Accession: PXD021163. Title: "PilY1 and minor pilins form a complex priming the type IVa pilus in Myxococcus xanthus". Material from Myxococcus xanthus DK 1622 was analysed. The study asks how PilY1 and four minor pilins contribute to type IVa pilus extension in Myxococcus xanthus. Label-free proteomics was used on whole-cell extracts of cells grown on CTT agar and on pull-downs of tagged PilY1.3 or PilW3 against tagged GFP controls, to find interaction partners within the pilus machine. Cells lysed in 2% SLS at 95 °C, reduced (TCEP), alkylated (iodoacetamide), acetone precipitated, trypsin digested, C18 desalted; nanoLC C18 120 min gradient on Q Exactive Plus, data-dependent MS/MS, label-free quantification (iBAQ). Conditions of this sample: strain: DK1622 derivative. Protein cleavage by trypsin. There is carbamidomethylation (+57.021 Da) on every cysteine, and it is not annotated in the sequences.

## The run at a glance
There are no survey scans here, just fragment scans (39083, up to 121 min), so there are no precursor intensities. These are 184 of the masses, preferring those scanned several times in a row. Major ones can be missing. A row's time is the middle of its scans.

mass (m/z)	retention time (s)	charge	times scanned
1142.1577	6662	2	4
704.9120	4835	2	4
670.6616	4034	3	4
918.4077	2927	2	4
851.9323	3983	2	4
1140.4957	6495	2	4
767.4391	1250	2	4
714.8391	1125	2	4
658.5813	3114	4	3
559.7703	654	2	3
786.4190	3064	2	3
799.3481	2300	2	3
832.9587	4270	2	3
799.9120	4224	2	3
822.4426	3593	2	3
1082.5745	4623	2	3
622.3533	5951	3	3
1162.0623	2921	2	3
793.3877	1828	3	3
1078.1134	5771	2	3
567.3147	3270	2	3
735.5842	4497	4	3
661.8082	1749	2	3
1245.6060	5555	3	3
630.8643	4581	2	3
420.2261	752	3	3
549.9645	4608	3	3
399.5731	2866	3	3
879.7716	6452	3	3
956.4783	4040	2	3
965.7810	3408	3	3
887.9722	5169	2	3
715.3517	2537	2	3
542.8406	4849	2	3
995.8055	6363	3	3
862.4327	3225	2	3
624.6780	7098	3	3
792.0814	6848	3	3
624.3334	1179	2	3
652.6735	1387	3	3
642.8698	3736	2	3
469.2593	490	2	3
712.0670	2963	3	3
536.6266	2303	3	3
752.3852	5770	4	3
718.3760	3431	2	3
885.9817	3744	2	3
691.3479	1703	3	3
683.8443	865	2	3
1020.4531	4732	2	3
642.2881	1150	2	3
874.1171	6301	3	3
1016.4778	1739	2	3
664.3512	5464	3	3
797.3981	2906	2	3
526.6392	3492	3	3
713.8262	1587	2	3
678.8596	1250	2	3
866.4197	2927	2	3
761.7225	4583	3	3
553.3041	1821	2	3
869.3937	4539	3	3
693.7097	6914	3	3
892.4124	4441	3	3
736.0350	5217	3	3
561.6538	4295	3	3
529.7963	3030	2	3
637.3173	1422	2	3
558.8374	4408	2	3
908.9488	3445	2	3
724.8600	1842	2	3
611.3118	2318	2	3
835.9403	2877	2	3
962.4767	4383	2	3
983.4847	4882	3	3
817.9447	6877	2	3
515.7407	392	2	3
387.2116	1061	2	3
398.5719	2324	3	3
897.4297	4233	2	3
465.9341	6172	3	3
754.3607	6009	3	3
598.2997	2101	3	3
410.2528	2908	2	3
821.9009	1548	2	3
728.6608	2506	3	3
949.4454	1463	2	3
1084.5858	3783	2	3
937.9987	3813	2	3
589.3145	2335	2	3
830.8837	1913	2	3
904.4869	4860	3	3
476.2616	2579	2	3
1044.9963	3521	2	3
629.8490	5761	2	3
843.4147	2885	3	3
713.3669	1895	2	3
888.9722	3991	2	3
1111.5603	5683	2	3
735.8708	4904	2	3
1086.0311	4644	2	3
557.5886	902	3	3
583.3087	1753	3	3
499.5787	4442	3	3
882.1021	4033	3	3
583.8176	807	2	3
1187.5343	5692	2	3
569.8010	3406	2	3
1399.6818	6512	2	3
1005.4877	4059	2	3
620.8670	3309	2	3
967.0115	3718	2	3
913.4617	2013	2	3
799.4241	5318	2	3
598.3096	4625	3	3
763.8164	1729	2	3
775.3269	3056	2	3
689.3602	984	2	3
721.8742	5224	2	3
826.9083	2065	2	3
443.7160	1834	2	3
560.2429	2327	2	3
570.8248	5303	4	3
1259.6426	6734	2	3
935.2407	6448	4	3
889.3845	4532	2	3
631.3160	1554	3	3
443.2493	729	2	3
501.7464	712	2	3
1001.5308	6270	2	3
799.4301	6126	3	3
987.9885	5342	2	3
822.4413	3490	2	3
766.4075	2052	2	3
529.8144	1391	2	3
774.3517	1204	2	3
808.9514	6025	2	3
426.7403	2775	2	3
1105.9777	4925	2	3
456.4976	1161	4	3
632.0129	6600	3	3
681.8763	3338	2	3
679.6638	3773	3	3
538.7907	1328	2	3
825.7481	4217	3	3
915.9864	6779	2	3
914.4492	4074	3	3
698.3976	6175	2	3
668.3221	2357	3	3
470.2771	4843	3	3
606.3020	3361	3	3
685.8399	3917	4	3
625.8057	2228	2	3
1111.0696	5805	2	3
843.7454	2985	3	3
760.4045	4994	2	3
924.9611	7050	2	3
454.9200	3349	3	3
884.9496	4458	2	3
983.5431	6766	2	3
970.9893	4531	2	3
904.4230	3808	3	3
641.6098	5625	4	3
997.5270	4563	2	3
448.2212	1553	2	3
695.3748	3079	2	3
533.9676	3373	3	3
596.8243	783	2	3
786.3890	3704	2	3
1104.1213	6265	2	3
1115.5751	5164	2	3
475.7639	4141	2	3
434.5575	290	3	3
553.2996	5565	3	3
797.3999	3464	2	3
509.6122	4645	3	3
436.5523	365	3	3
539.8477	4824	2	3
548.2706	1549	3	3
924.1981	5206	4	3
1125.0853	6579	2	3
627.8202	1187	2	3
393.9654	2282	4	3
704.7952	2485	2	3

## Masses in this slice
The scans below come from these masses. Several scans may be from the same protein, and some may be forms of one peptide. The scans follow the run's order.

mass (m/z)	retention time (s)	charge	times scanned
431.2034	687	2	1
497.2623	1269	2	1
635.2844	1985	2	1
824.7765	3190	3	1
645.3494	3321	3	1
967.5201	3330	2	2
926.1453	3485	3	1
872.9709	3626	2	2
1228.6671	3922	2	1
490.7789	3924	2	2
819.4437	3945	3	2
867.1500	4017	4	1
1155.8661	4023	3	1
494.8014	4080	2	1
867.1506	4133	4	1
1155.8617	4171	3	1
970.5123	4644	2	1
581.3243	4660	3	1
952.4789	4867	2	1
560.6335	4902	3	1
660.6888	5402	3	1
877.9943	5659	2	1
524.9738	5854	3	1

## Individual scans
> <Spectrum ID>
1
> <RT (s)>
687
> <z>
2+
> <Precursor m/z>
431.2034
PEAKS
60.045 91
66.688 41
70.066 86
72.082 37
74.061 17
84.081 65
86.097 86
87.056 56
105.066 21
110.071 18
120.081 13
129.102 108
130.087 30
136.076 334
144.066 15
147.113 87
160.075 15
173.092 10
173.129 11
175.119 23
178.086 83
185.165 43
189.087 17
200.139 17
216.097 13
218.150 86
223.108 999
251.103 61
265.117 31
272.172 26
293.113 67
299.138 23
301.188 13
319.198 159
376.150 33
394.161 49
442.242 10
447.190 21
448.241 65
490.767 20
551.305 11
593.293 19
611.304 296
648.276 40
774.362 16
Annotation: 147.11 (y1 +K) | 218.15 (y2 +A) | 319.20 (y3 +T) | 448.24 (y4 +E) | 611.30 (y5 +Y) | 774.36 (y6 +Y) | 251.10 (b2 +SY) | 129.10 (y1-H2O) | 130.09 (y1-NH3) | 200.14 (y2-H2O) | 301.19 (y3-H2O) | 593.29 (y5-H2O) | 60.05 (a1) | 223.11 (a2) | 173.09 (internal TA) | 265.12 (internal YE-CO) | 293.11 (internal YE) | 376.15 (internal YET-H2O) | 394.16 (internal YET) | 74.06 (immonium T) | 84.08 (immonium K-NH3) | 136.08 (immonium Y)
Top hit: SYYETAK (99%)
From: Cystathionine beta-synthase (MXAN_2041, Q1DAQ3)

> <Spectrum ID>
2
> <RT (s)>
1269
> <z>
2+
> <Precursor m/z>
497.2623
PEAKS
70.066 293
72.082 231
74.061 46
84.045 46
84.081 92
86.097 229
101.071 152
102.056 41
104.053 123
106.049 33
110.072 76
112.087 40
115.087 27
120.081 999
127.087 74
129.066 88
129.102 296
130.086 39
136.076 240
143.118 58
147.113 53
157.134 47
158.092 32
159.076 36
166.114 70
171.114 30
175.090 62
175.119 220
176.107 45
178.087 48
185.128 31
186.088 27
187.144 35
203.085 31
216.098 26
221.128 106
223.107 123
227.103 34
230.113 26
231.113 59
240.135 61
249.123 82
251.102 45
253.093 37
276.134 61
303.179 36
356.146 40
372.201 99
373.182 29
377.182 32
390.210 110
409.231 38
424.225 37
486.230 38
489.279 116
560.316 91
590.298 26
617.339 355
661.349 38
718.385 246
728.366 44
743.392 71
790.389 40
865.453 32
Annotation: 175.12 (y1 +R) | 303.18 (y2 +Q) | 390.21 (y3 +S) | 489.28 (y4 +V) | 560.32 (y5 +A) | 617.34 (y6 +G) | 718.39 (y7 +T) | 865.45 (y8 +F) | 129.07 (b2 +GA) | 276.13 (b3 +F) | 377.18 (b4 +T) | 158.09 (y1-NH3) | 372.20 (y3-H2O) | 373.18 (y3-NH3) | 424.23 (y8-H2O(2+)) | 101.07 (a2) | 143.12 (internal AV-CO) | 159.08 (internal TG) | 171.11 (internal AV) | 216.10 (internal SQ) | 221.13 (internal FT-CO) | 230.11 (internal TGA) | 231.11 (internal FT-H2O) | 249.12 (internal FT) | 72.08 (immonium V) | 74.06 (immonium T) | 84.05 (immonium Q-NH3) | 112.09 (immonium R-NH3) | 120.08 (immonium F)
Top hit: GAFTGAVSQR (90%)
From: Sigma-54 dependent transcriptional regulator, Fis family (MXAN_1345, Q1DCM1)

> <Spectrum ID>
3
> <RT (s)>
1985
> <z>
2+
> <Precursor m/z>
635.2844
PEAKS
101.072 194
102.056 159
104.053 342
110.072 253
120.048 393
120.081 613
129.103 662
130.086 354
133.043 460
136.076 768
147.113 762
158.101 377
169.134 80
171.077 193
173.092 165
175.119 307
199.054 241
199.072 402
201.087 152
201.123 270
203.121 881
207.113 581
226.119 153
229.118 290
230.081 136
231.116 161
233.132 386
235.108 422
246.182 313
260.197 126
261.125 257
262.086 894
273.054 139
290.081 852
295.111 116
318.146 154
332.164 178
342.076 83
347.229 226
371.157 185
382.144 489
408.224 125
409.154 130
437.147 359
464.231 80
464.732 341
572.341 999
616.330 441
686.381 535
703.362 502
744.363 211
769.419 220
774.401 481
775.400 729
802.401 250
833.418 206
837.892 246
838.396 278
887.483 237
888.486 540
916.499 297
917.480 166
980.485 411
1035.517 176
Annotation: 147.11 (y1 +K) | 260.20 (y2 +I) | 347.23 (y3 +S) | 572.34 (y6 +PGA) | 686.38 (y7 +N) | 833.42 (y8 +M[Oxidation]) | 980.49 (y9 +F) | 290.08 (b2 +CE) | 437.15 (b3 +F) | 129.10 (y1-H2O) | 130.09 (y1-NH3) | 769.42 (y8-CH4SO) | 133.04 (a1) | 262.09 (a2) | 409.15 (a3) | 226.12 (internal PGA) | 102.06 (immonium E) | 104.05 (immonium M) | 120.08 (immonium F)
Top hit: CEFM[Oxidation]NPGASIK (99%)
From: Cystathionine beta-synthase (MXAN_2041, Q1DAQ3)
Looks chimeric with: AYM[Oxidation]LASPSGEVK [z=2] - 235.11 (b2) | 246.18 (y2) | 382.14 (b3) | 616.33 (y6) | 703.36 (y7) | 774.40 (y8) | 887.48 (y9)

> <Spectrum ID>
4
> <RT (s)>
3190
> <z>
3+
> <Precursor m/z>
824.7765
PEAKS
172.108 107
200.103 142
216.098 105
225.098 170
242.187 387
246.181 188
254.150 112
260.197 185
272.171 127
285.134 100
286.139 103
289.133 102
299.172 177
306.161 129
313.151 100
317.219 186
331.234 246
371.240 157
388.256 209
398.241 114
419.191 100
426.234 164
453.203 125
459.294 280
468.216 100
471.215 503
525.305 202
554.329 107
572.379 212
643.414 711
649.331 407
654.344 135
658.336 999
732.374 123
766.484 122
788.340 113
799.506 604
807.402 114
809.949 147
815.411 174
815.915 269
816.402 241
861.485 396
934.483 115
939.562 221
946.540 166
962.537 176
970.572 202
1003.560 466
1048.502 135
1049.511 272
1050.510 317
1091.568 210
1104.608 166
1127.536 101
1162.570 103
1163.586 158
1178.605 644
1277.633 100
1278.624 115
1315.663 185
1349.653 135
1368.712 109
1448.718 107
Annotation: 246.18 (y2 +VK) | 317.22 (y3 +A) | 388.26 (y4 +A) | 459.29 (y5 +A) | 572.38 (y6 +L) | 643.41 (y7 +A) | 799.51 (y9 +GV) | 946.54 (y10 +M[Oxidation]) | 1003.56 (y11 +G) | 1104.61 (y12 +T) | 732.37 (y16(2+)) | 242.19 (b2 +LK) | 554.33 (b6) | 766.48 (b8 +IV) | 1368.71 (b14) | 939.56 (y11-CH4SO) | 216.10 (internal GGT) | 313.15 (internal PGGT) | 426.23 (internal PGGTI) | 525.31 (internal PGGTIV)
Top hit: LKPGGTIVENTSGNTGM[Oxidation]GVALAAAVK (99%)
From: Cystathionine beta-synthase (MXAN_2041, Q1DAQ3)

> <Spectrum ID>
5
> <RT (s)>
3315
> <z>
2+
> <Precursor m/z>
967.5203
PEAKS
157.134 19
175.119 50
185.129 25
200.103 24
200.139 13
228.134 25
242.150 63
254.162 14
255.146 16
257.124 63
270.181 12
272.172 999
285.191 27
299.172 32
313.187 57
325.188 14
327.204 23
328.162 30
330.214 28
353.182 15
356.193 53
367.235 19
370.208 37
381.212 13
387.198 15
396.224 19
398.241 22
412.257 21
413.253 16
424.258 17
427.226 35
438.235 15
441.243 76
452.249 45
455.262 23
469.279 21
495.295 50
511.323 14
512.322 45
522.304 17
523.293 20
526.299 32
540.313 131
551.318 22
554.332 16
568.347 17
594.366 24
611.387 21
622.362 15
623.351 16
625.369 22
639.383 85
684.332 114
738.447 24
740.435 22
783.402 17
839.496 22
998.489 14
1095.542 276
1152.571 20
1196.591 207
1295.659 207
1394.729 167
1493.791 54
Annotation: 175.12 (y1 +R) | 272.17 (y2 +P) | 387.20 (y3 +D) | 684.33 (y6 +PAE) | 783.40 (y7 +V) | 998.49 (y9 +TN) | 1095.54 (y10 +P) | 1196.59 (y11 +T) | 1295.66 (y12 +V) | 1394.73 (y13 +V) | 1493.79 (y14 +V) | 185.13 (b2 +AL) | 242.15 (b3 +G) | 313.19 (b4 +A) | 441.24 (b5 +Q) | 540.31 (b6 +V) | 639.38 (b7 +V) | 738.45 (b8 +V) | 839.50 (b9 +T) | 254.16 (y2-H2O) | 255.15 (y2-NH3) | 522.30 (b6-H2O) | 622.36 (b7-NH3) | 157.13 (a2) | 285.19 (a4) | 413.25 (a5) | 512.32 (a6) | 611.39 (a7) | 200.10 (internal AQ) | 200.14 (internal QV-CO) | 228.13 (internal QV) | 257.12 (internal GAQ) | 299.17 (internal AQV) | 327.20 (internal QVV) | 356.19 (internal GAQV) | 370.21 (internal LGAQ) | 398.24 (internal AQVV)
Top hit: ALGAQVVVTPTNVPAEDPR (99%)
From: Cystathionine beta-synthase (MXAN_2041, Q1DAQ3)

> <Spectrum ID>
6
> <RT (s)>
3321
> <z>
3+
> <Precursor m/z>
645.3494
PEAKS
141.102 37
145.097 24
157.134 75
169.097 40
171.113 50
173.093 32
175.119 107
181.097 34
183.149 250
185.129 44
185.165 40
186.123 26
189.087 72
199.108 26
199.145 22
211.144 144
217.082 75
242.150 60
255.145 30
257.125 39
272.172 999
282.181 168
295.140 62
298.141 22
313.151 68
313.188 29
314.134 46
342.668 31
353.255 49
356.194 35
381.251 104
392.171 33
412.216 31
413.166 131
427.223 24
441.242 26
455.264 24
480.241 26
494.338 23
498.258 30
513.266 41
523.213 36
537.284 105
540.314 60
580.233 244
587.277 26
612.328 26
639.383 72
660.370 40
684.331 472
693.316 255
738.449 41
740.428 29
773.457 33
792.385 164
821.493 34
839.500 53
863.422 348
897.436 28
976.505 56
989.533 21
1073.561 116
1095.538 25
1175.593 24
The same neutral mass as scan 5, at another charge and at about the same time. Recurring here: scan 5's b6, b7, b8, b9, y1, y2, y6 and y10.
Annotation: 175.12 (y1 +R) | 272.17 (y2 +P) | 587.28 (y5 +AED) | 684.33 (y6 +P) | 342.67 (y6(2+)) | 897.44 (y8 +NV) | 1095.54 (y10 +PT) | 185.13 (b2 +AL) | 242.15 (b3 +G) | 313.19 (b4 +A) | 441.24 (b5 +Q) | 540.31 (b6 +V) | 639.38 (b7 +V) | 738.45 (b8 +V) | 839.50 (b9 +T) | 255.15 (y2-NH3) | 821.49 (b9-H2O) | 157.13 (a2) | 257.13 (internal GAQ) | 295.14 (internal PTN-H2O) | 298.14 (internal PAE) | 313.15 (internal PTN) | 356.19 (internal GAQV) | 413.17 (internal PAED)
Top hit: ALGAQVVVTPTNVPAEDPR (99%)
From: Cystathionine beta-synthase (MXAN_2041, Q1DAQ3)
Looks chimeric with: SEPIAVIGMGCR [z=2] - 217.08 (b2) | 314.13 (b3) | 392.17 (y3) | 498.26 (b5) | 523.21 (y4) | 580.23 (y5) | 693.32 (y6) | 792.39 (y7) | 863.42 (y8) | 976.51 (y9) | 1073.56 (y10)

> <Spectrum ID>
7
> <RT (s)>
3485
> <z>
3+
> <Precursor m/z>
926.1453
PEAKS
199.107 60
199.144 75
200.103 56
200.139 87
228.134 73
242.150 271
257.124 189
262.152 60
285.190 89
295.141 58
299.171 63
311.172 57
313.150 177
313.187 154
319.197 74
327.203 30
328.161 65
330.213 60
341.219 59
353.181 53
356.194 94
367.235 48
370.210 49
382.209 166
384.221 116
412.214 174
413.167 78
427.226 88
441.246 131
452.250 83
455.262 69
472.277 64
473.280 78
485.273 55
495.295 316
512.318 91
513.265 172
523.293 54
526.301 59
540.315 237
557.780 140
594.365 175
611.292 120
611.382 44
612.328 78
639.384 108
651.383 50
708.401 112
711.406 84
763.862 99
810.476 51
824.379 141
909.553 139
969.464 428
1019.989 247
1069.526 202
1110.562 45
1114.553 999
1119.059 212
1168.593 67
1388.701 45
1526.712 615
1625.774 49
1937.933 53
Compared with scan 6, this peptide measures about 842.39 Da heavier. Recurring here: scan 6's b3, b4, b5, b6 and b7. Moved by the same mass, divided by the ion's charge: that scan's y2 to 1114.55 (y9 here), y6 to 1526.71 (y13 here), y6(2+) to 763.86 (y13(2+) here), y10 to 1937.93 (y17 here).
Annotation: 319.20 (y3 +TAK) | 1114.55 (y9) | 557.78 (y9(2+)) | 1526.71 (y13) | 763.86 (y13(2+)) | 1625.77 (y14 +V) | 1937.93 (y17 +PTN) | 969.46 (y17(2+)) | 1019.99 (y18(2+) +T) | 1069.53 (y19(2+) +V) | 1119.06 (y20(2+) +V) | 1168.59 (y21(2+) +V) | 242.15 (b3 +ALG) | 313.19 (b4 +A) | 441.25 (b5 +Q) | 540.32 (b6 +V) | 639.38 (b7 +V) | 200.14 (y2-H2O) | 523.29 (b6-NH3) | 285.19 (a4) | 512.32 (a6) | 199.11 (internal TP) | 199.14 (internal VV) | 200.10 (internal AQ) | 228.13 (internal QV) | 257.12 (internal GAQ) | 295.14 (internal PTN-H2O) | 299.17 (internal AQV) | 311.17 (internal NVP) | 313.15 (internal PTN) | 327.20 (internal QVV) | 356.19 (internal GAQV) | 370.21 (internal LGAQ) | 382.21 (internal NVPA) | 413.17 (internal PAED)
Top hit: ALGAQVVVTPTNVPAEDPRSYYETAK (90%)
From: Cystathionine beta-synthase (MXAN_2041, Q1DAQ3)

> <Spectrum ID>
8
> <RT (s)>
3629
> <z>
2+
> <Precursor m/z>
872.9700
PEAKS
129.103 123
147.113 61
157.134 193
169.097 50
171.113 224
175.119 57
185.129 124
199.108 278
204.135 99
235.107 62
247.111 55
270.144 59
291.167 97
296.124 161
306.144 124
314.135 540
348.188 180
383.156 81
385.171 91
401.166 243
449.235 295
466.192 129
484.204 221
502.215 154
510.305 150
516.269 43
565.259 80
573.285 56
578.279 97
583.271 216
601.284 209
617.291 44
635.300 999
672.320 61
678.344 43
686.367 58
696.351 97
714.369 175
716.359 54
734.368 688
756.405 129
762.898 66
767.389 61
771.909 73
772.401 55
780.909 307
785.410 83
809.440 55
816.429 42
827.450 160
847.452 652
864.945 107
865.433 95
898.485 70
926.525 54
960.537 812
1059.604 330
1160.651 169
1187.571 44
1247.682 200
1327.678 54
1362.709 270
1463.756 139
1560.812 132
Annotation: 147.11 (y1 +K) | 204.14 (y2 +G) | 291.17 (y3 +S) | 348.19 (y4 +G) | 449.24 (y5 +T) | 578.28 (y6 +E) | 635.30 (y7 +G) | 734.37 (y8 +V) | 847.45 (y9 +L) | 960.54 (y10 +L) | 1059.60 (y11 +V) | 1160.65 (y12 +T) | 1247.68 (y13 +S) | 1362.71 (y14 +D) | 1463.76 (y15 +T) | 1560.81 (y16 +P) | 780.91 (y16(2+)) | 816.43 (y17(2+) +A) | 185.13 (b2 +IA) | 785.41 (b8) | 898.49 (b9 +L) | 129.10 (y1-H2O) | 617.29 (y7-H2O) | 716.36 (y8-H2O) | 771.91 (y16-H2O(2+)) | 772.40 (y16-NH3(2+)) | 767.39 (b8-H2O) | 157.13 (a2) | 169.10 (internal AP) | 171.11 (internal PT-CO) | 199.11 (internal PT) | 270.14 (internal APT) | 296.12 (internal PTD-H2O) | 314.14 (internal PTD) | 385.17 (internal APTD) | 401.17 (internal PTDS) | 502.22 (internal PTDST) | 601.28 (internal PTDSTV)
Top hit: IAPTDSTVLLVGETGSGK (99%)
From: Sigma-54 dependent transcriptional regulator, Fis family (MXAN_1345, Q1DCM1)

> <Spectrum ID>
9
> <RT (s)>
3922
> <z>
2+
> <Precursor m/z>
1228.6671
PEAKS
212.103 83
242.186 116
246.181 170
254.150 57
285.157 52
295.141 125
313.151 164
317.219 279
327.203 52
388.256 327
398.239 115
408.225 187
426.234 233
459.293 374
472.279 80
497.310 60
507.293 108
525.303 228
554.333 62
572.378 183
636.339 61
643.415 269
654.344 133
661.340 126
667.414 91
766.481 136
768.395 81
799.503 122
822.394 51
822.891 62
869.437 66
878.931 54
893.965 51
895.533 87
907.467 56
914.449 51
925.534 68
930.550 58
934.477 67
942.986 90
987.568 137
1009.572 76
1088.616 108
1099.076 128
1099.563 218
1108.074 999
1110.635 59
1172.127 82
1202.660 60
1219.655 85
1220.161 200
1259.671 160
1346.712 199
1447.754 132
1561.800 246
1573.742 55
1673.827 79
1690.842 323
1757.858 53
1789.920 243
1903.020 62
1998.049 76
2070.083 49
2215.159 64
Relative to scan 4, this peptide measures about 15.99 Da lighter. The peaks in common include scan 4's b8, y2, y3, y4, y5, y6, y7 and y9. Shifted by that mass: scan 4's y10 to 930.55, y11 to 987.57, y12 to 1088.62.
Annotation: 246.18 (y2 +VK) | 317.22 (y3 +A) | 388.26 (y4 +A) | 459.29 (y5 +A) | 572.38 (y6 +L) | 643.42 (y7 +A) | 799.50 (y9 +GV) | 930.55 (y10 +M) | 987.57 (y11 +G) | 1088.62 (y12 +T) | 1202.66 (y13 +N) | 1259.67 (y14 +G) | 1346.71 (y15 +S) | 1447.75 (y16 +T) | 1561.80 (y17 +N) | 1690.84 (y18 +E) | 1789.92 (y19 +V) | 1903.02 (y20 +I) | 2215.16 (y24) | 1108.07 (y24(2+)) | 1172.13 (y25(2+) +K) | 242.19 (b2 +LK) | 554.33 (b6) | 667.41 (b7 +I) | 766.48 (b8 +V) | 895.53 (b9 +E) | 1009.57 (b10 +N) | 1110.64 (b11 +T) | 907.47 (b19(2+)) | 942.99 (b20(2+) +A) | 1998.05 (b21 +L) | 1673.83 (y18-NH3) | 1099.08 (y24-H2O(2+)) | 1099.56 (y24-NH3(2+)) | 934.48 (b20-NH3(2+)) | 1219.66 (precursor-H2O(2+)) | 1220.16 (precursor-NH3(2+)) | 212.10 (internal PGG) | 313.15 (internal PGGT) | 327.20 (internal ALAA) | 426.23 (internal PGGTI) | 525.30 (internal PGGTIV)
Top hit: LKPGGTIVENTSGNTGMGVALAAAVK (99%)
From: Cystathionine beta-synthase (MXAN_2041, Q1DAQ3)

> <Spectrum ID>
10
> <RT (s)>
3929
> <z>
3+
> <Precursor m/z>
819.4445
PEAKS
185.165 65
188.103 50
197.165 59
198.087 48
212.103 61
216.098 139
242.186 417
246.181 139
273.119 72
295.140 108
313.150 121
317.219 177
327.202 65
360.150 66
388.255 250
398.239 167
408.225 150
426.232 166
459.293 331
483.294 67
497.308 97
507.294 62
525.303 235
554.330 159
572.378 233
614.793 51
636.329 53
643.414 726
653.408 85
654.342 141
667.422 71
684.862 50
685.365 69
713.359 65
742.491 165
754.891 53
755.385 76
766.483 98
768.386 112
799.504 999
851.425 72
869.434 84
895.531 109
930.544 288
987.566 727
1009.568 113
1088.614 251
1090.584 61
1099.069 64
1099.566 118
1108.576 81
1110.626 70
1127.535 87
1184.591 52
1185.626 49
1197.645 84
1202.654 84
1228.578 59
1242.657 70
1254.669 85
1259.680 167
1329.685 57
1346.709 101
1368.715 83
Same neutral mass as scan 9, at another charge and at about the same time. The peaks in common include that scan's y7, y9, y10, y11, y12, y13, y14 and y15.
Annotation: 246.18 (y2 +VK) | 317.22 (y3 +A) | 388.26 (y4 +A) | 459.29 (y5 +A) | 572.38 (y6 +L) | 643.41 (y7 +A) | 799.50 (y9 +GV) | 930.54 (y10 +M) | 987.57 (y11 +G) | 1088.61 (y12 +T) | 1202.65 (y13 +N) | 1259.68 (y14 +G) | 1346.71 (y15 +S) | 242.19 (b2 +LK) | 554.33 (b6) | 766.48 (b8 +IV) | 895.53 (b9 +E) | 1009.57 (b10 +N) | 1110.63 (b11 +T) | 1197.65 (b12 +S) | 1254.67 (b13 +G) | 1368.72 (b14 +N) | 684.86 (b14(2+)) | 1185.63 (y13-NH3) | 1242.66 (y14-NH3) | 1329.69 (y15-NH3) | 1099.07 (y24-H2O(2+)) | 1099.57 (y24-NH3(2+)) | 754.89 (b16-H2O(2+)) | 755.39 (b16-NH3(2+)) | 188.10 (internal NT-CO) | 198.09 (internal NT-H2O) | 212.10 (internal PGG) | 216.10 (internal NT) | 273.12 (internal GNT) | 313.15 (internal PGGT) | 327.20 (internal ALAA) | 360.15 (internal NTSG) | 426.23 (internal PGGTI) | 525.30 (internal PGGTIV) | 685.37 (b14(2+)+i)
Top hit: LKPGGTIVENTSGNTGMGVALAAAVK (99%)
From: Cystathionine beta-synthase (MXAN_2041, Q1DAQ3)

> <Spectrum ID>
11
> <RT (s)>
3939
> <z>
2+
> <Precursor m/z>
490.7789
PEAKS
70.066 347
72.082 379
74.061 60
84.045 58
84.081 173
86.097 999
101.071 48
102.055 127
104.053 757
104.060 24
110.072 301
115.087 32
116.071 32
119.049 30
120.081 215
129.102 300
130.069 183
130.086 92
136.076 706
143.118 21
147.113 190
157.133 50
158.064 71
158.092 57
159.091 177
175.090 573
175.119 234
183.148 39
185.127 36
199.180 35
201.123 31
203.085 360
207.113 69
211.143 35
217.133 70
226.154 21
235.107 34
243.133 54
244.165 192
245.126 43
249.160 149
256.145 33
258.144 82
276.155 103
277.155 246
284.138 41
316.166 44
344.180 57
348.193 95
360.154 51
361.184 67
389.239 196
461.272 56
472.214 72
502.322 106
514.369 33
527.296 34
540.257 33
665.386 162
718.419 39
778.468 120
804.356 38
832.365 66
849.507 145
Annotation: 147.11 (y1 +K) | 276.16 (y2 +E) | 389.24 (y3 +L) | 502.32 (y4 +I) | 665.39 (y5 +Y) | 778.47 (y6 +L) | 849.51 (y7 +A) | 203.09 (b2 +MA) | 316.17 (b3 +L) | 129.10 (y1-H2O) | 130.09 (y1-NH3) | 258.14 (y2-H2O) | 175.09 (a2) | 157.13 (internal AL-CO) | 185.13 (internal AL) | 243.13 (internal LE) | 249.16 (internal LY-CO) | 277.16 (internal LY) | 348.19 (internal ALY) | 461.27 (internal ALYI) | 84.05 (immonium E-H2O) | 84.08 (immonium K-NH3) | 86.10 (immonium L/I) | 102.06 (immonium E) | 104.05 (immonium M) | 136.08 (immonium Y)
Top hit: MALYILEK (99%)
From: Cystathionine beta-synthase (MXAN_2041, Q1DAQ3)

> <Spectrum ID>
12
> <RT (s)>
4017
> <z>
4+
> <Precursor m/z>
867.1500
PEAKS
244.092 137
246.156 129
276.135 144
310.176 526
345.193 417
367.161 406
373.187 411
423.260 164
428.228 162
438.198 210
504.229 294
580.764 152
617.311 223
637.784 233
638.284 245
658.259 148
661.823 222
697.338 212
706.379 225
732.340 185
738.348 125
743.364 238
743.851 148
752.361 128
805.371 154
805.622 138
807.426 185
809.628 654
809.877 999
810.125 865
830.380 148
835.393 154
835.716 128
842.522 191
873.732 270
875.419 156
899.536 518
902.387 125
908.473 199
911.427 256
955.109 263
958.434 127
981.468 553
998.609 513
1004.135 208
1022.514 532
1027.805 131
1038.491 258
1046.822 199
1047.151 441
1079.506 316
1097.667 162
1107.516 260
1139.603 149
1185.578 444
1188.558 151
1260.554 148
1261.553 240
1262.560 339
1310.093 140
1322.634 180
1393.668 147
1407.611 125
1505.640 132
Annotation: 310.18 (y2 +YK) | 423.26 (y3 +I) | 706.38 (y6 +GPE) | 807.43 (y7 +T) | 908.47 (y8 +T) | 1022.51 (y9 +N) | 1185.58 (y10 +Y) | 1322.63 (y11 +H) | 661.82 (y11(2+)) | 1393.67 (y12 +A) | 697.34 (y12(2+)) | 875.42 (y15(2+) +NIE) | 981.47 (y17(2+) +PD) | 1038.49 (y18(2+) +N) | 738.35 (y19(3+) +H) | 1188.56 (y20(2+) +Y) | 835.39 (y21(3+) +Q) | 1310.09 (y22(2+) +N[Deamidated]) | 873.73 (y22(3+)) | 911.43 (y23(3+) +L) | 955.11 (y24(3+) +M) | 1004.14 (y25(3+) +F) | 1027.81 (y26(3+) +A) | 1046.82 (y27(3+) +G) | 809.63 (y28(4+) +P) | 367.16 (b4-H2O) | 438.20 (b5-H2O) | 244.09 (internal N[Deamidated]Q) | 276.14 (internal GAF) | 373.19 (internal PGAF) | 504.23 (internal PGAFM) | 617.31 (internal PGAFML) | 809.88 (y28(4+)+i) | 810.13 (y28(4+)+2i) | 1047.15 (y27(3+)+i)
Top hit: ETPGAFMLN[Deamidated]QYHNPDNIEAHYNTTGPEIYK (60%) or ETPGAFMLNQYHNPDNIEAHYNTTGPEIYK via the M+1 peak (15%) or ETPGAFMLNQYHN[Deamidated]PDNIEAHYNTTGPEIYK (15%)
From: Cystathionine beta-synthase (MXAN_2041, Q1DAQ3)

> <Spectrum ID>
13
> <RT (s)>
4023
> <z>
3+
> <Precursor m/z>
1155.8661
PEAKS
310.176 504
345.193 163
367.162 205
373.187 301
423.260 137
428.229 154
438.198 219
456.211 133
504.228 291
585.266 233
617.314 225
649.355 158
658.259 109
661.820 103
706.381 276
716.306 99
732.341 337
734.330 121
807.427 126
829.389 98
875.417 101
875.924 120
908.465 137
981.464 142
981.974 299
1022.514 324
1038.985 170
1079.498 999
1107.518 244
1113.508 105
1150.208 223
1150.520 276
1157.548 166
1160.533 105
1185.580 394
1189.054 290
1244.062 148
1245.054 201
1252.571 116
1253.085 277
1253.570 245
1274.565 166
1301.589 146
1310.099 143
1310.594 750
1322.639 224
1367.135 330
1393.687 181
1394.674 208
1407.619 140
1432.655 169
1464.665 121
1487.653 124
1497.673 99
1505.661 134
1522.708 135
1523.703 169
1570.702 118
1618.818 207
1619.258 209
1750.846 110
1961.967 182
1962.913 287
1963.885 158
Annotation: 310.18 (y2 +YK) | 423.26 (y3 +I) | 649.36 (y5 +PE) | 706.38 (y6 +G) | 807.43 (y7 +T) | 908.47 (y8 +T) | 1022.51 (y9 +N) | 1185.58 (y10 +Y) | 1322.64 (y11 +H) | 661.82 (y11(2+)) | 1393.69 (y12 +A) | 1522.71 (y13 +E) | 1750.85 (y15 +N[Deamidated]I) | 875.92 (y15(2+)) | 1962.91 (y17 +PD) | 981.97 (y17(2+)) | 1038.99 (y18(2+) +N) | 1107.52 (y19(2+) +H) | 1189.05 (y20(2+) +Y) | 1253.09 (y21(2+) +Q) | 1310.10 (y22(2+) +N) | 1505.66 (y25(2+) +FML) | 456.21 (b5) | 734.33 (b7 +FM) | 1252.57 (b11) | 1244.06 (y21-H2O(2+)) | 1301.59 (y22-NH3(2+)) | 367.16 (b4-H2O) | 438.20 (b5-H2O) | 585.27 (b6-H2O) | 716.31 (b7-H2O) | 829.39 (b8-H2O) | 1150.21 (precursor-NH3(3+)) | 373.19 (internal PGAF) | 504.23 (internal PGAFM) | 617.31 (internal PGAFML) | 1523.70 (y13+i)
Top hit: ETPGAFMLNQYHNPDN[Deamidated]IEAHYNTTGPEIYK (80%) or ETPGAFMLNQYHN[Deamidated]PDNIEAHYNTTGPEIYK (5%)
Positional isomers that this scan does not fully resolve.
From: Cystathionine beta-synthase (MXAN_2041, Q1DAQ3)

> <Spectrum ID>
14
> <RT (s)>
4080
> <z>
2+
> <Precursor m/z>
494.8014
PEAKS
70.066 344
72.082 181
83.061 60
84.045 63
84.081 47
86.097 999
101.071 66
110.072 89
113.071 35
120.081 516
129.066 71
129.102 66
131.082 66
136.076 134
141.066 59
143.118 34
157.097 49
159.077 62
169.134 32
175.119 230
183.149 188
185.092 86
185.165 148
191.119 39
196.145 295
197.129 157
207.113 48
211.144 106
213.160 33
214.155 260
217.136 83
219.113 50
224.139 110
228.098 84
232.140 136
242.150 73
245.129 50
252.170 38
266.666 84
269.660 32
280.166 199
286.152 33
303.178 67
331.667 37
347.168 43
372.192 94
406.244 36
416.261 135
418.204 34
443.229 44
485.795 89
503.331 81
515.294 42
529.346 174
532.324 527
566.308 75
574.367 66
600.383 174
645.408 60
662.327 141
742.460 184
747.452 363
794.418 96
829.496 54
Annotation: 175.12 (y1 +R) | 303.18 (y2 +Q) | 416.26 (y3 +L) | 529.35 (y4 +L) | 600.38 (y5 +A) | 747.45 (y6 +F) | 242.15 (b2 +QI) | 286.15 (y2-NH3) | 224.14 (b2-H2O) | 372.19 (b3-NH3) | 443.23 (b4-NH3) | 101.07 (a1) | 214.16 (a2) | 485.80 (precursor-H2O(2+)) | 191.12 (internal FA-CO) | 219.11 (internal FA) | 84.05 (immonium Q-NH3) | 86.10 (immonium L/I) | 120.08 (immonium F)
Top hit: QIFALLQR (99%)
From: Sigma-54 dependent transcriptional regulator, Fis family (MXAN_1345, Q1DCM1)
Looks chimeric with: YRFVIDLASLRK [z=3] - 503.33 (y4) | 566.31 (b4) | 574.37 (y5) | 794.42 (b6)

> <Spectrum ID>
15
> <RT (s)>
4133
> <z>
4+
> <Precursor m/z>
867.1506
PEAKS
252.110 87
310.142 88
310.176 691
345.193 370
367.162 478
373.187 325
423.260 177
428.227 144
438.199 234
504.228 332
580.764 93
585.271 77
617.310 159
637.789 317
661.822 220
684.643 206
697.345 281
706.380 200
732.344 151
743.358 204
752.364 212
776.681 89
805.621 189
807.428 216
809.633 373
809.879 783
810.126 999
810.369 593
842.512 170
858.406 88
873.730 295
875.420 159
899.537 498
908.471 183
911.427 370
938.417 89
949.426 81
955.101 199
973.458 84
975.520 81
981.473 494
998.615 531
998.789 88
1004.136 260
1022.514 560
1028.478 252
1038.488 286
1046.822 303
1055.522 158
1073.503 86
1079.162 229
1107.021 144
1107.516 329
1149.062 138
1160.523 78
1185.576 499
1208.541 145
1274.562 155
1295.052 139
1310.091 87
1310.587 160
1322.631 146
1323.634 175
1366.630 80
Annotation: 310.18 (y2 +YK) | 423.26 (y3 +I) | 706.38 (y6 +GPE) | 807.43 (y7 +T) | 908.47 (y8 +T) | 1022.51 (y9 +N) | 1185.58 (y10 +Y) | 1322.63 (y11 +H) | 661.82 (y11(2+)) | 697.35 (y12(2+) +A) | 875.42 (y15(2+) +NIE) | 981.47 (y17(2+) +PD) | 1038.49 (y18(2+) +N) | 1107.02 (y19(2+) +H) | 1310.09 (y22(2+) +N[Deamidated]QY) | 873.73 (y22(3+)) | 1366.63 (y23(2+) +L) | 911.43 (y23(3+)) | 955.10 (y24(3+) +M) | 1004.14 (y25(3+) +F) | 1046.82 (y27(3+) +GA) | 1079.16 (y28(3+) +P) | 809.88 (y14-NH3(2+)) | 310.14 (b3-H2O) | 367.16 (b4-H2O) | 438.20 (b5-H2O) | 585.27 (b6-H2O) | 252.11 (internal HN) | 373.19 (internal PGAF) | 504.23 (internal PGAFM) | 617.31 (internal PGAFML) | 1107.52 (y19(2+)+i) | 1310.59 (y22(2+)+i) | 1323.63 (y11+i)
Top hit: ETPGAFMLN[Deamidated]QYHNPDNIEAHYNTTGPEIYK (75%) or ETPGAFMLNQYHNPDNIEAHYNTTGPEIYK via the M+1 peak (10%) or ETPGAFMLNQYHN[Deamidated]PDNIEAHYNTTGPEIYK (5%)
From: Cystathionine beta-synthase (MXAN_2041, Q1DAQ3)

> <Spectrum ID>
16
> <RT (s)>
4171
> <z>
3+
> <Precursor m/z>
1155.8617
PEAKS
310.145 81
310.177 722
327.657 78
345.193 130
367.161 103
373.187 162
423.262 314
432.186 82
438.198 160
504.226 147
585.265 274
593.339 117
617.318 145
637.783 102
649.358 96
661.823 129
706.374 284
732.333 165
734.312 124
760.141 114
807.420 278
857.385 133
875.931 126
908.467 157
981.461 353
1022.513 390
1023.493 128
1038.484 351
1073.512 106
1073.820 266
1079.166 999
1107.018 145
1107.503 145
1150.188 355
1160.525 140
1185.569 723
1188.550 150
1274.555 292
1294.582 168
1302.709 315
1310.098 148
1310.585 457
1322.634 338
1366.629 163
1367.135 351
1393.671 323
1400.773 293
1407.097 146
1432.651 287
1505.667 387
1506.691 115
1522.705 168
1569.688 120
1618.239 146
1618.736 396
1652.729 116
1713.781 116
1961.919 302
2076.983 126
Annotation: 310.18 (y2 +YK) | 423.26 (y3 +I) | 649.36 (y5 +PE) | 706.37 (y6 +G) | 807.42 (y7 +T) | 908.47 (y8 +T) | 1022.51 (y9 +N) | 1185.57 (y10 +Y) | 1322.63 (y11 +H) | 661.82 (y11(2+)) | 1393.67 (y12 +A) | 1522.71 (y13 +E) | 1961.92 (y17) | 981.46 (y17(2+)) | 1038.48 (y18(2+) +N) | 1107.02 (y19(2+) +H) | 1188.55 (y20(2+) +Y) | 1310.10 (y22(2+) +N[Deamidated]Q) | 1366.63 (y23(2+) +L) | 1505.67 (y25(2+) +FM) | 1569.69 (y27(2+) +GA) | 1618.24 (y28(2+) +P) | 1079.17 (y28(3+)) | 734.31 (b7) | 310.15 (b3-H2O) | 367.16 (b4-H2O) | 438.20 (b5-H2O) | 585.27 (b6-H2O) | 1150.19 (precursor-NH3(3+)) | 373.19 (internal PGAF) | 504.23 (internal PGAFM) | 1367.14 (y23(2+)+i) | 1618.74 (y28(2+)+i)
Top hit: ETPGAFMLN[Deamidated]QYHNPDNIEAHYNTTGPEIYK (85%) or ETPGAFMLNQYHN[Deamidated]PDNIEAHYNTTGPEIYK (5%) or ETPGAFMLNQ[Deamidated]YHNPDNIEAHYNTTGPEIYK (5%)
Positional isomers that this scan does not fully resolve.
From: Cystathionine beta-synthase (MXAN_2041, Q1DAQ3)

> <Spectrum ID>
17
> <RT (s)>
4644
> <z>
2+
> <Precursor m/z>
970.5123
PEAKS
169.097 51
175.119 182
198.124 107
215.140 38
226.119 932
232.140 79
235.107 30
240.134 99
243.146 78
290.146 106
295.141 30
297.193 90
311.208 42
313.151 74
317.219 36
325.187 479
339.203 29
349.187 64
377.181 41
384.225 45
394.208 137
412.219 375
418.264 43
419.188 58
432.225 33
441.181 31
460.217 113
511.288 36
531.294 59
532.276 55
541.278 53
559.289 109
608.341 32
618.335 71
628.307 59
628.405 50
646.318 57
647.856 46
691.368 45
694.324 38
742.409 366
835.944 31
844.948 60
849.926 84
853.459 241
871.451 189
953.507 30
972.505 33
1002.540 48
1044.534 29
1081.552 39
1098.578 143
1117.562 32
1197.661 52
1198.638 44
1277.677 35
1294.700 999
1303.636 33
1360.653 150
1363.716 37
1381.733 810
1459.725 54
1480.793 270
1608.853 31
Annotation: 175.12 (y1 +R) | 290.15 (y2 +D) | 419.19 (y3 +E) | 532.28 (y4 +L) | 742.41 (y6 +PI) | 871.45 (y7 +E) | 1098.58 (y9 +QV) | 1294.70 (y11 +PV) | 647.86 (y11(2+)) | 1381.73 (y12 +S) | 691.37 (y12(2+)) | 1480.79 (y13 +V) | 1608.85 (y14 +Q) | 853.46 (y15(2+) +P) | 235.11 (b2 +FS) | 460.22 (b4 +PQ) | 559.29 (b5 +V) | 646.32 (b6 +S) | 1081.55 (y9-NH3) | 1363.72 (y12-H2O) | 844.95 (y15-NH3(2+)) | 541.28 (b5-H2O) | 628.31 (b6-H2O) | 432.23 (a4) | 531.29 (a5) | 198.12 (internal PQ-CO) | 226.12 (internal PQ) | 295.14 (internal SPQ-H2O) | 313.15 (internal SPQ) | 325.19 (internal PQV) | 412.22 (internal SPQV) | 608.34 (internal PQVSPV)
Top hit: FSPQVSPVQVEPILEDR (99%)
From: Sigma-54 dependent transcriptional regulator, Fis family (MXAN_1345, Q1DCM1)

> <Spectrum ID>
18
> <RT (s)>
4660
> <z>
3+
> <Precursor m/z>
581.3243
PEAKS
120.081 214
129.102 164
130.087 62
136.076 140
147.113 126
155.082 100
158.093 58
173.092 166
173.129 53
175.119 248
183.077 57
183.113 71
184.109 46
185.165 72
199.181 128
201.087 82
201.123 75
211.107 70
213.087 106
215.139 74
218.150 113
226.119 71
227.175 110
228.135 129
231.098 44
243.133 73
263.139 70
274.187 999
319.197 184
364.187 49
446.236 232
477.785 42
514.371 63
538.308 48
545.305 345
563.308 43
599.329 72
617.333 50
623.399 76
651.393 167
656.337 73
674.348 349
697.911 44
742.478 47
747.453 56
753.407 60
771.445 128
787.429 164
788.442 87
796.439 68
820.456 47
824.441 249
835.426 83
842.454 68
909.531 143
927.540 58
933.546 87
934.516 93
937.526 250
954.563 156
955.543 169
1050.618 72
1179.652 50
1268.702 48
Annotation: 175.12 (y1 +R) | 274.19 (y2 +V) | 446.24 (y4 +GD) | 545.31 (y5 +V) | 674.35 (y6 +E) | 787.43 (y7 +L) | 697.91 (y13(2+)) | 771.45 (y14(2+) +F) | 201.09 (b2 +EA) | 617.33 (b5 +FLR) | 842.45 (b8 +PGA) | 955.54 (b9 +L) | 599.33 (b11(2+) +LE) | 158.09 (y1-NH3) | 656.34 (y6-H2O) | 183.08 (b2-H2O) | 753.41 (b7-H2O) | 824.44 (b8-H2O) | 937.53 (b9-H2O) | 1050.62 (b10-H2O) | 1179.65 (b11-H2O) | 173.09 (a2) | 927.54 (a9) | 155.08 (internal PG) | 199.18 (internal LL-CO) | 215.14 (internal LE-CO) | 226.12 (internal PGA) | 227.18 (internal LL) | 243.13 (internal LE) | 120.08 (immonium F)
Top hit: EAFLRPGALLEVGDVR (99%)
From: Sigma-54 dependent transcriptional regulator, Fis family (MXAN_1345, Q1DCM1)
Looks chimeric with: RGGPGLLHPDLDLILR [z=3] - 514.37 (y4) | 538.31 (b6) | 651.39 (b7) | 742.48 (y6) | 954.56 (y8)

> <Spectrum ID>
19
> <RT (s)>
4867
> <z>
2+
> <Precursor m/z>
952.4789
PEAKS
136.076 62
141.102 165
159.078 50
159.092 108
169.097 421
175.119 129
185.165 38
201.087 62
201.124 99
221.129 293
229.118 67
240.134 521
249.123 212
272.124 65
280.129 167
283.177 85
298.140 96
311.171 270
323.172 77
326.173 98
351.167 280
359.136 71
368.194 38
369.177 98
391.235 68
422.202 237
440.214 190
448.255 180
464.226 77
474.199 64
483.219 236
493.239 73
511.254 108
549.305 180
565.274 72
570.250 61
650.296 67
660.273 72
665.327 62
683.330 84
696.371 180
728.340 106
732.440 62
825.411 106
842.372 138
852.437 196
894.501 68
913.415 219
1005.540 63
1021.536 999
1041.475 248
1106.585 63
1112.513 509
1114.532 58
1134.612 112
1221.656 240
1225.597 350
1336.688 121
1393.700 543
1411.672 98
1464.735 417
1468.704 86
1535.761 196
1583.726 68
Annotation: 391.24 (y3 +PFK) | 448.26 (y4 +G) | 549.31 (y5 +T) | 696.37 (y6 +F) | 825.41 (y7 +E) | 1021.54 (y9 +PV) | 1134.61 (y10 +L) | 1221.66 (y11 +S) | 1336.69 (y12 +D) | 1393.70 (y13 +G) | 1464.74 (y14 +A) | 1535.76 (y15 +A) | 852.44 (y17(2+) +PA) | 201.09 (b2 +EA) | 298.14 (b3 +P) | 369.18 (b4 +A) | 440.21 (b5 +A) | 511.25 (b6 +A) | 280.13 (b3-H2O) | 351.17 (b4-H2O) | 422.20 (b5-H2O) | 493.24 (b6-H2O) | 141.10 (internal AP-CO) | 159.08 (internal TG) | 169.10 (internal AP) | 201.12 (internal SL) | 221.13 (internal FT-CO) | 229.12 (internal VE) | 240.13 (internal APA) | 249.12 (internal FT) | 311.17 (internal APAA) | 326.17 (internal PVE) | 368.19 (internal PAAAG) | 483.22 (internal PAAAGD)
Top hit: EAPAAAGDSLPVEFTGPFK (99%)
From: Sigma-54 dependent transcriptional regulator, Fis family (MXAN_1345, Q1DCM1)

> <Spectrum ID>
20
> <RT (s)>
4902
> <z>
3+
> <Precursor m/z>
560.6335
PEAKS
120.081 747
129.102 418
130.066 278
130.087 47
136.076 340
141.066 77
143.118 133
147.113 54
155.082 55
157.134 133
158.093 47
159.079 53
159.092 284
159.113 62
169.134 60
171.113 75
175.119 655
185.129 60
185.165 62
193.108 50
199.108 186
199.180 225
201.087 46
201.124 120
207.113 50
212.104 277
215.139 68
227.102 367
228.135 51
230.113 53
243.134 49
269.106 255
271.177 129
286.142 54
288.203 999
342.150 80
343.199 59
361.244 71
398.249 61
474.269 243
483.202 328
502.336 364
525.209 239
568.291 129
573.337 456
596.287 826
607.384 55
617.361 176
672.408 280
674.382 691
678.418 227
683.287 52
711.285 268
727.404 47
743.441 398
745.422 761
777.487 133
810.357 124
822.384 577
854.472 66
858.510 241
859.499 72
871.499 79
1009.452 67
Annotation: 175.12 (y1 +R) | 288.20 (y2 +L) | 502.34 (y4 +TL) | 617.36 (y5 +D) | 674.38 (y6 +G) | 745.42 (y7 +A) | 858.51 (y8 +L) | 269.11 (b2 +HM) | 483.20 (b4 +VD) | 596.29 (b5 +I) | 822.38 (b7 +PE) | 158.09 (y1-NH3) | 271.18 (y2-NH3) | 727.40 (y7-H2O) | 568.29 (a5) | 157.13 (internal LA-CO) | 185.13 (internal LA) | 199.11 (internal PE-CO) | 215.14 (internal TL) | 227.10 (internal PE) | 243.13 (internal EL)
Top hit: HMVDIPELAGDTLLR (99%)
From: Sigma-54 dependent transcriptional regulator, Fis family (MXAN_1345, Q1DCM1)
Looks chimeric with: SDHNAWVQAVVADLR [z=3] - 474.27 (y4) | 525.21 (b5) | 573.34 (y5) | 672.41 (y6) | 711.29 (b6) | 743.44 (y7) | 810.36 (b7) | 871.50 (y8) | 1009.45 (b9)

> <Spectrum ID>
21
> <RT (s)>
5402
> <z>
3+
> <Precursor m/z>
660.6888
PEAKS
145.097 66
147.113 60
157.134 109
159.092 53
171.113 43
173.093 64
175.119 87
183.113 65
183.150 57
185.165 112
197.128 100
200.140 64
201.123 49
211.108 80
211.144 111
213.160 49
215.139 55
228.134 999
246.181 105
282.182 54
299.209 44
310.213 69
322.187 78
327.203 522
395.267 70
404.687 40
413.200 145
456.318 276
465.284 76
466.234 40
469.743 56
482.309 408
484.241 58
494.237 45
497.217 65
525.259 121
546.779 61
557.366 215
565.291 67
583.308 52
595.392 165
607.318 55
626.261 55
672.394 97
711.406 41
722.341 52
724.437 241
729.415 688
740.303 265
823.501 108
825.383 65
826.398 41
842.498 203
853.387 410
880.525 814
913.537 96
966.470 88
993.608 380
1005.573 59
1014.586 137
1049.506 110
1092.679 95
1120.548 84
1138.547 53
Annotation: 147.11 (y1 +K) | 246.18 (y2 +V) | 456.32 (y4 +PL) | 557.37 (y5 +T) | 672.39 (y6 +N[Deamidated]) | 729.42 (y7 +G) | 842.50 (y8 +I) | 913.54 (y9 +A) | 1014.59 (y10 +T) | 497.22 (b4) | 626.26 (b5 +E) | 740.30 (b6 +N) | 853.39 (b7 +I) | 966.47 (b8 +L) | 1138.55 (b10 +TA) | 711.41 (y7-H2O) | 1049.51 (b9-H2O) | 525.26 (b9-H2O(2+)) | 1120.55 (b10-H2O) | 310.21 (internal PLV) | 494.24 (internal IHEN)
Top hit: MDIHENILTAIGN[Deamidated]TPLVK (99%)
From: Cystathionine beta-synthase (MXAN_2041, Q1DAQ3)

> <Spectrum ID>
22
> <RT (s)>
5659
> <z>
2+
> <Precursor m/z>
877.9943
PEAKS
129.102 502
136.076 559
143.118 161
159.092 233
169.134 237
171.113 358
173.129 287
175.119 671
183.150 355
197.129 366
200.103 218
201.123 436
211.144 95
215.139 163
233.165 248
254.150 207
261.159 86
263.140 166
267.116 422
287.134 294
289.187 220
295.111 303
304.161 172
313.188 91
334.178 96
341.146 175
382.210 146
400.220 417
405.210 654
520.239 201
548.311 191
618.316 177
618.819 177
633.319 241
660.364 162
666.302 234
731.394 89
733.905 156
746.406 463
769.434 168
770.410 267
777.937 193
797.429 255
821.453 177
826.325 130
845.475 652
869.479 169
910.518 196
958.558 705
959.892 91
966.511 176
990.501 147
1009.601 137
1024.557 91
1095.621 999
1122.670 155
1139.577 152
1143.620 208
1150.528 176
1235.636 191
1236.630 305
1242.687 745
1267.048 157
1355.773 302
Annotation: 175.12 (y1 +R) | 304.16 (y2 +E) | 405.21 (y3 +T) | 520.24 (y4 +D) | 633.32 (y5 +L) | 746.41 (y6 +L) | 845.48 (y7 +V) | 958.56 (y8 +L) | 1095.62 (y9 +H) | 548.31 (y9(2+)) | 1242.69 (y10 +F) | 1355.77 (y11 +L) | 777.94 (y13(2+) +AQ) | 821.45 (y14(2+) +S) | 201.12 (b2 +LS) | 400.22 (b4 +AQ) | 797.43 (b7 +LFH) | 910.52 (b8 +L) | 1122.67 (b10 +VL) | 287.13 (y2-NH3) | 733.91 (y12-NH3(2+)) | 254.15 (b3-H2O) | 382.21 (b4-H2O) | 173.13 (a2) | 769.43 (a7) | 869.48 (precursor-NH3(2+)) | 200.10 (internal AQ) | 233.17 (internal LF-CO) | 261.16 (internal LF) | 313.19 (internal AQL)
Top hit: LSAQLFHLVLLDTER (99%)
From: Sigma-54 dependent transcriptional regulator, Fis family (MXAN_1345, Q1DCM1)

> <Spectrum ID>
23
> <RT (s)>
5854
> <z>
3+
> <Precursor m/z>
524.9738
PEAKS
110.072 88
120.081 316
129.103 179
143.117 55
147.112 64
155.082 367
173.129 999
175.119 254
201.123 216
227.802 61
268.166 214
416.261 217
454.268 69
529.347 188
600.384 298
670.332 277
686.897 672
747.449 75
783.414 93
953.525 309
Relative to scan 14, the neutral mass is about 584.31 Da heavier. Recurring here: that scan's y1, y3, y4, y5 and y6.
Annotation: 175.12 (y1 +R) | 416.26 (y3 +LQ) | 529.35 (y4 +L) | 600.38 (y5 +A) | 747.45 (y6 +F) | 686.90 (y11(2+)) | 201.12 (b2 +SL) | 173.13 (a2) | 120.08 (immonium F)
Top hit: SLPMRQIFALLQR (99%)
From: Sigma-54 dependent transcriptional regulator, Fis family (MXAN_1345, Q1DCM1)

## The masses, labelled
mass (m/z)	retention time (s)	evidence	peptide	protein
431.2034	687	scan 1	SYYETAK	Cystathionine beta-synthase (Q1DAQ3)
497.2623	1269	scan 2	GAFTGAVSQR	Sigma-54 dependent transcriptional regulator, Fis family (Q1DCM1)
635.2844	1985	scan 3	CEFM[Oxidation]NPGASIK	Cystathionine beta-synthase (Q1DAQ3)
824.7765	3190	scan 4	LKPGGTIVENTSGNTGM[Oxidation]GVALAAAVK	Cystathionine beta-synthase (Q1DAQ3)
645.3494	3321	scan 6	ALGAQVVVTPTNVPAEDPR	Cystathionine beta-synthase (Q1DAQ3)
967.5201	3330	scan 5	ALGAQVVVTPTNVPAEDPR	Cystathionine beta-synthase (Q1DAQ3)
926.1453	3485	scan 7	ALGAQVVVTPTNVPAEDPRSYYETAK	Cystathionine beta-synthase (Q1DAQ3)
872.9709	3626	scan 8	IAPTDSTVLLVGETGSGK	Sigma-54 dependent transcriptional regulator, Fis family (Q1DCM1)
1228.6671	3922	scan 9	LKPGGTIVENTSGNTGMGVALAAAVK	Cystathionine beta-synthase (Q1DAQ3)
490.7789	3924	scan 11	MALYILEK	Cystathionine beta-synthase (Q1DAQ3)
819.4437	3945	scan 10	LKPGGTIVENTSGNTGMGVALAAAVK	Cystathionine beta-synthase (Q1DAQ3)
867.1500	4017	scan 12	ETPGAFMLN[Deamidated]QYHNPDNIEAHYNTTGPEIYK (modification uncertain)	Cystathionine beta-synthase (Q1DAQ3)
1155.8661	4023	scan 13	ETPGAFMLNQYHNPDN[Deamidated]IEAHYNTTGPEIYK (site uncertain)	Cystathionine beta-synthase (Q1DAQ3)
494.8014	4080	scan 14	QIFALLQR	Sigma-54 dependent transcriptional regulator, Fis family (Q1DCM1)
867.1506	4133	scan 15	ETPGAFMLN[Deamidated]QYHNPDNIEAHYNTTGPEIYK (modification uncertain)	Cystathionine beta-synthase (Q1DAQ3)
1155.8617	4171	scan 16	ETPGAFMLN[Deamidated]QYHNPDNIEAHYNTTGPEIYK (site uncertain)	Cystathionine beta-synthase (Q1DAQ3)
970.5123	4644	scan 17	FSPQVSPVQVEPILEDR	Sigma-54 dependent transcriptional regulator, Fis family (Q1DCM1)
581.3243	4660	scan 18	EAFLRPGALLEVGDVR	Sigma-54 dependent transcriptional regulator, Fis family (Q1DCM1)
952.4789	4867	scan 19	EAPAAAGDSLPVEFTGPFK	Sigma-54 dependent transcriptional regulator, Fis family (Q1DCM1)
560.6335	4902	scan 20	HMVDIPELAGDTLLR	Sigma-54 dependent transcriptional regulator, Fis family (Q1DCM1)
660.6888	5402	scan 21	MDIHENILTAIGN[Deamidated]TPLVK	Cystathionine beta-synthase (Q1DAQ3)
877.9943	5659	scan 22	LSAQLFHLVLLDTER	Sigma-54 dependent transcriptional regulator, Fis family (Q1DCM1)
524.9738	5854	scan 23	SLPMRQIFALLQR	Sigma-54 dependent transcriptional regulator, Fis family (Q1DCM1)

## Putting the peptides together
- Scans 1, 3, 4, 5, 6, 7, 9, 10, 11, 12, 13, 15, 16 and 21: 8 peptides of Cystathionine beta-synthase (MXAN_2041, Q1DAQ3). These scans cover residues 1-18, 34-44, 47-54, 61-86, 108-133 and 138-167 of its 455 residues.
- Scans 2, 8, 14, 17, 18, 19, 20, 22 and 23: 9 peptides of Sigma-54 dependent transcriptional regulator, Fis family (MXAN_1345, Q1DCM1). These scans cover residues 24-38, 101-116, 119-135, 143-173, 214-223, 362-376 and 381-399 of its 454 residues.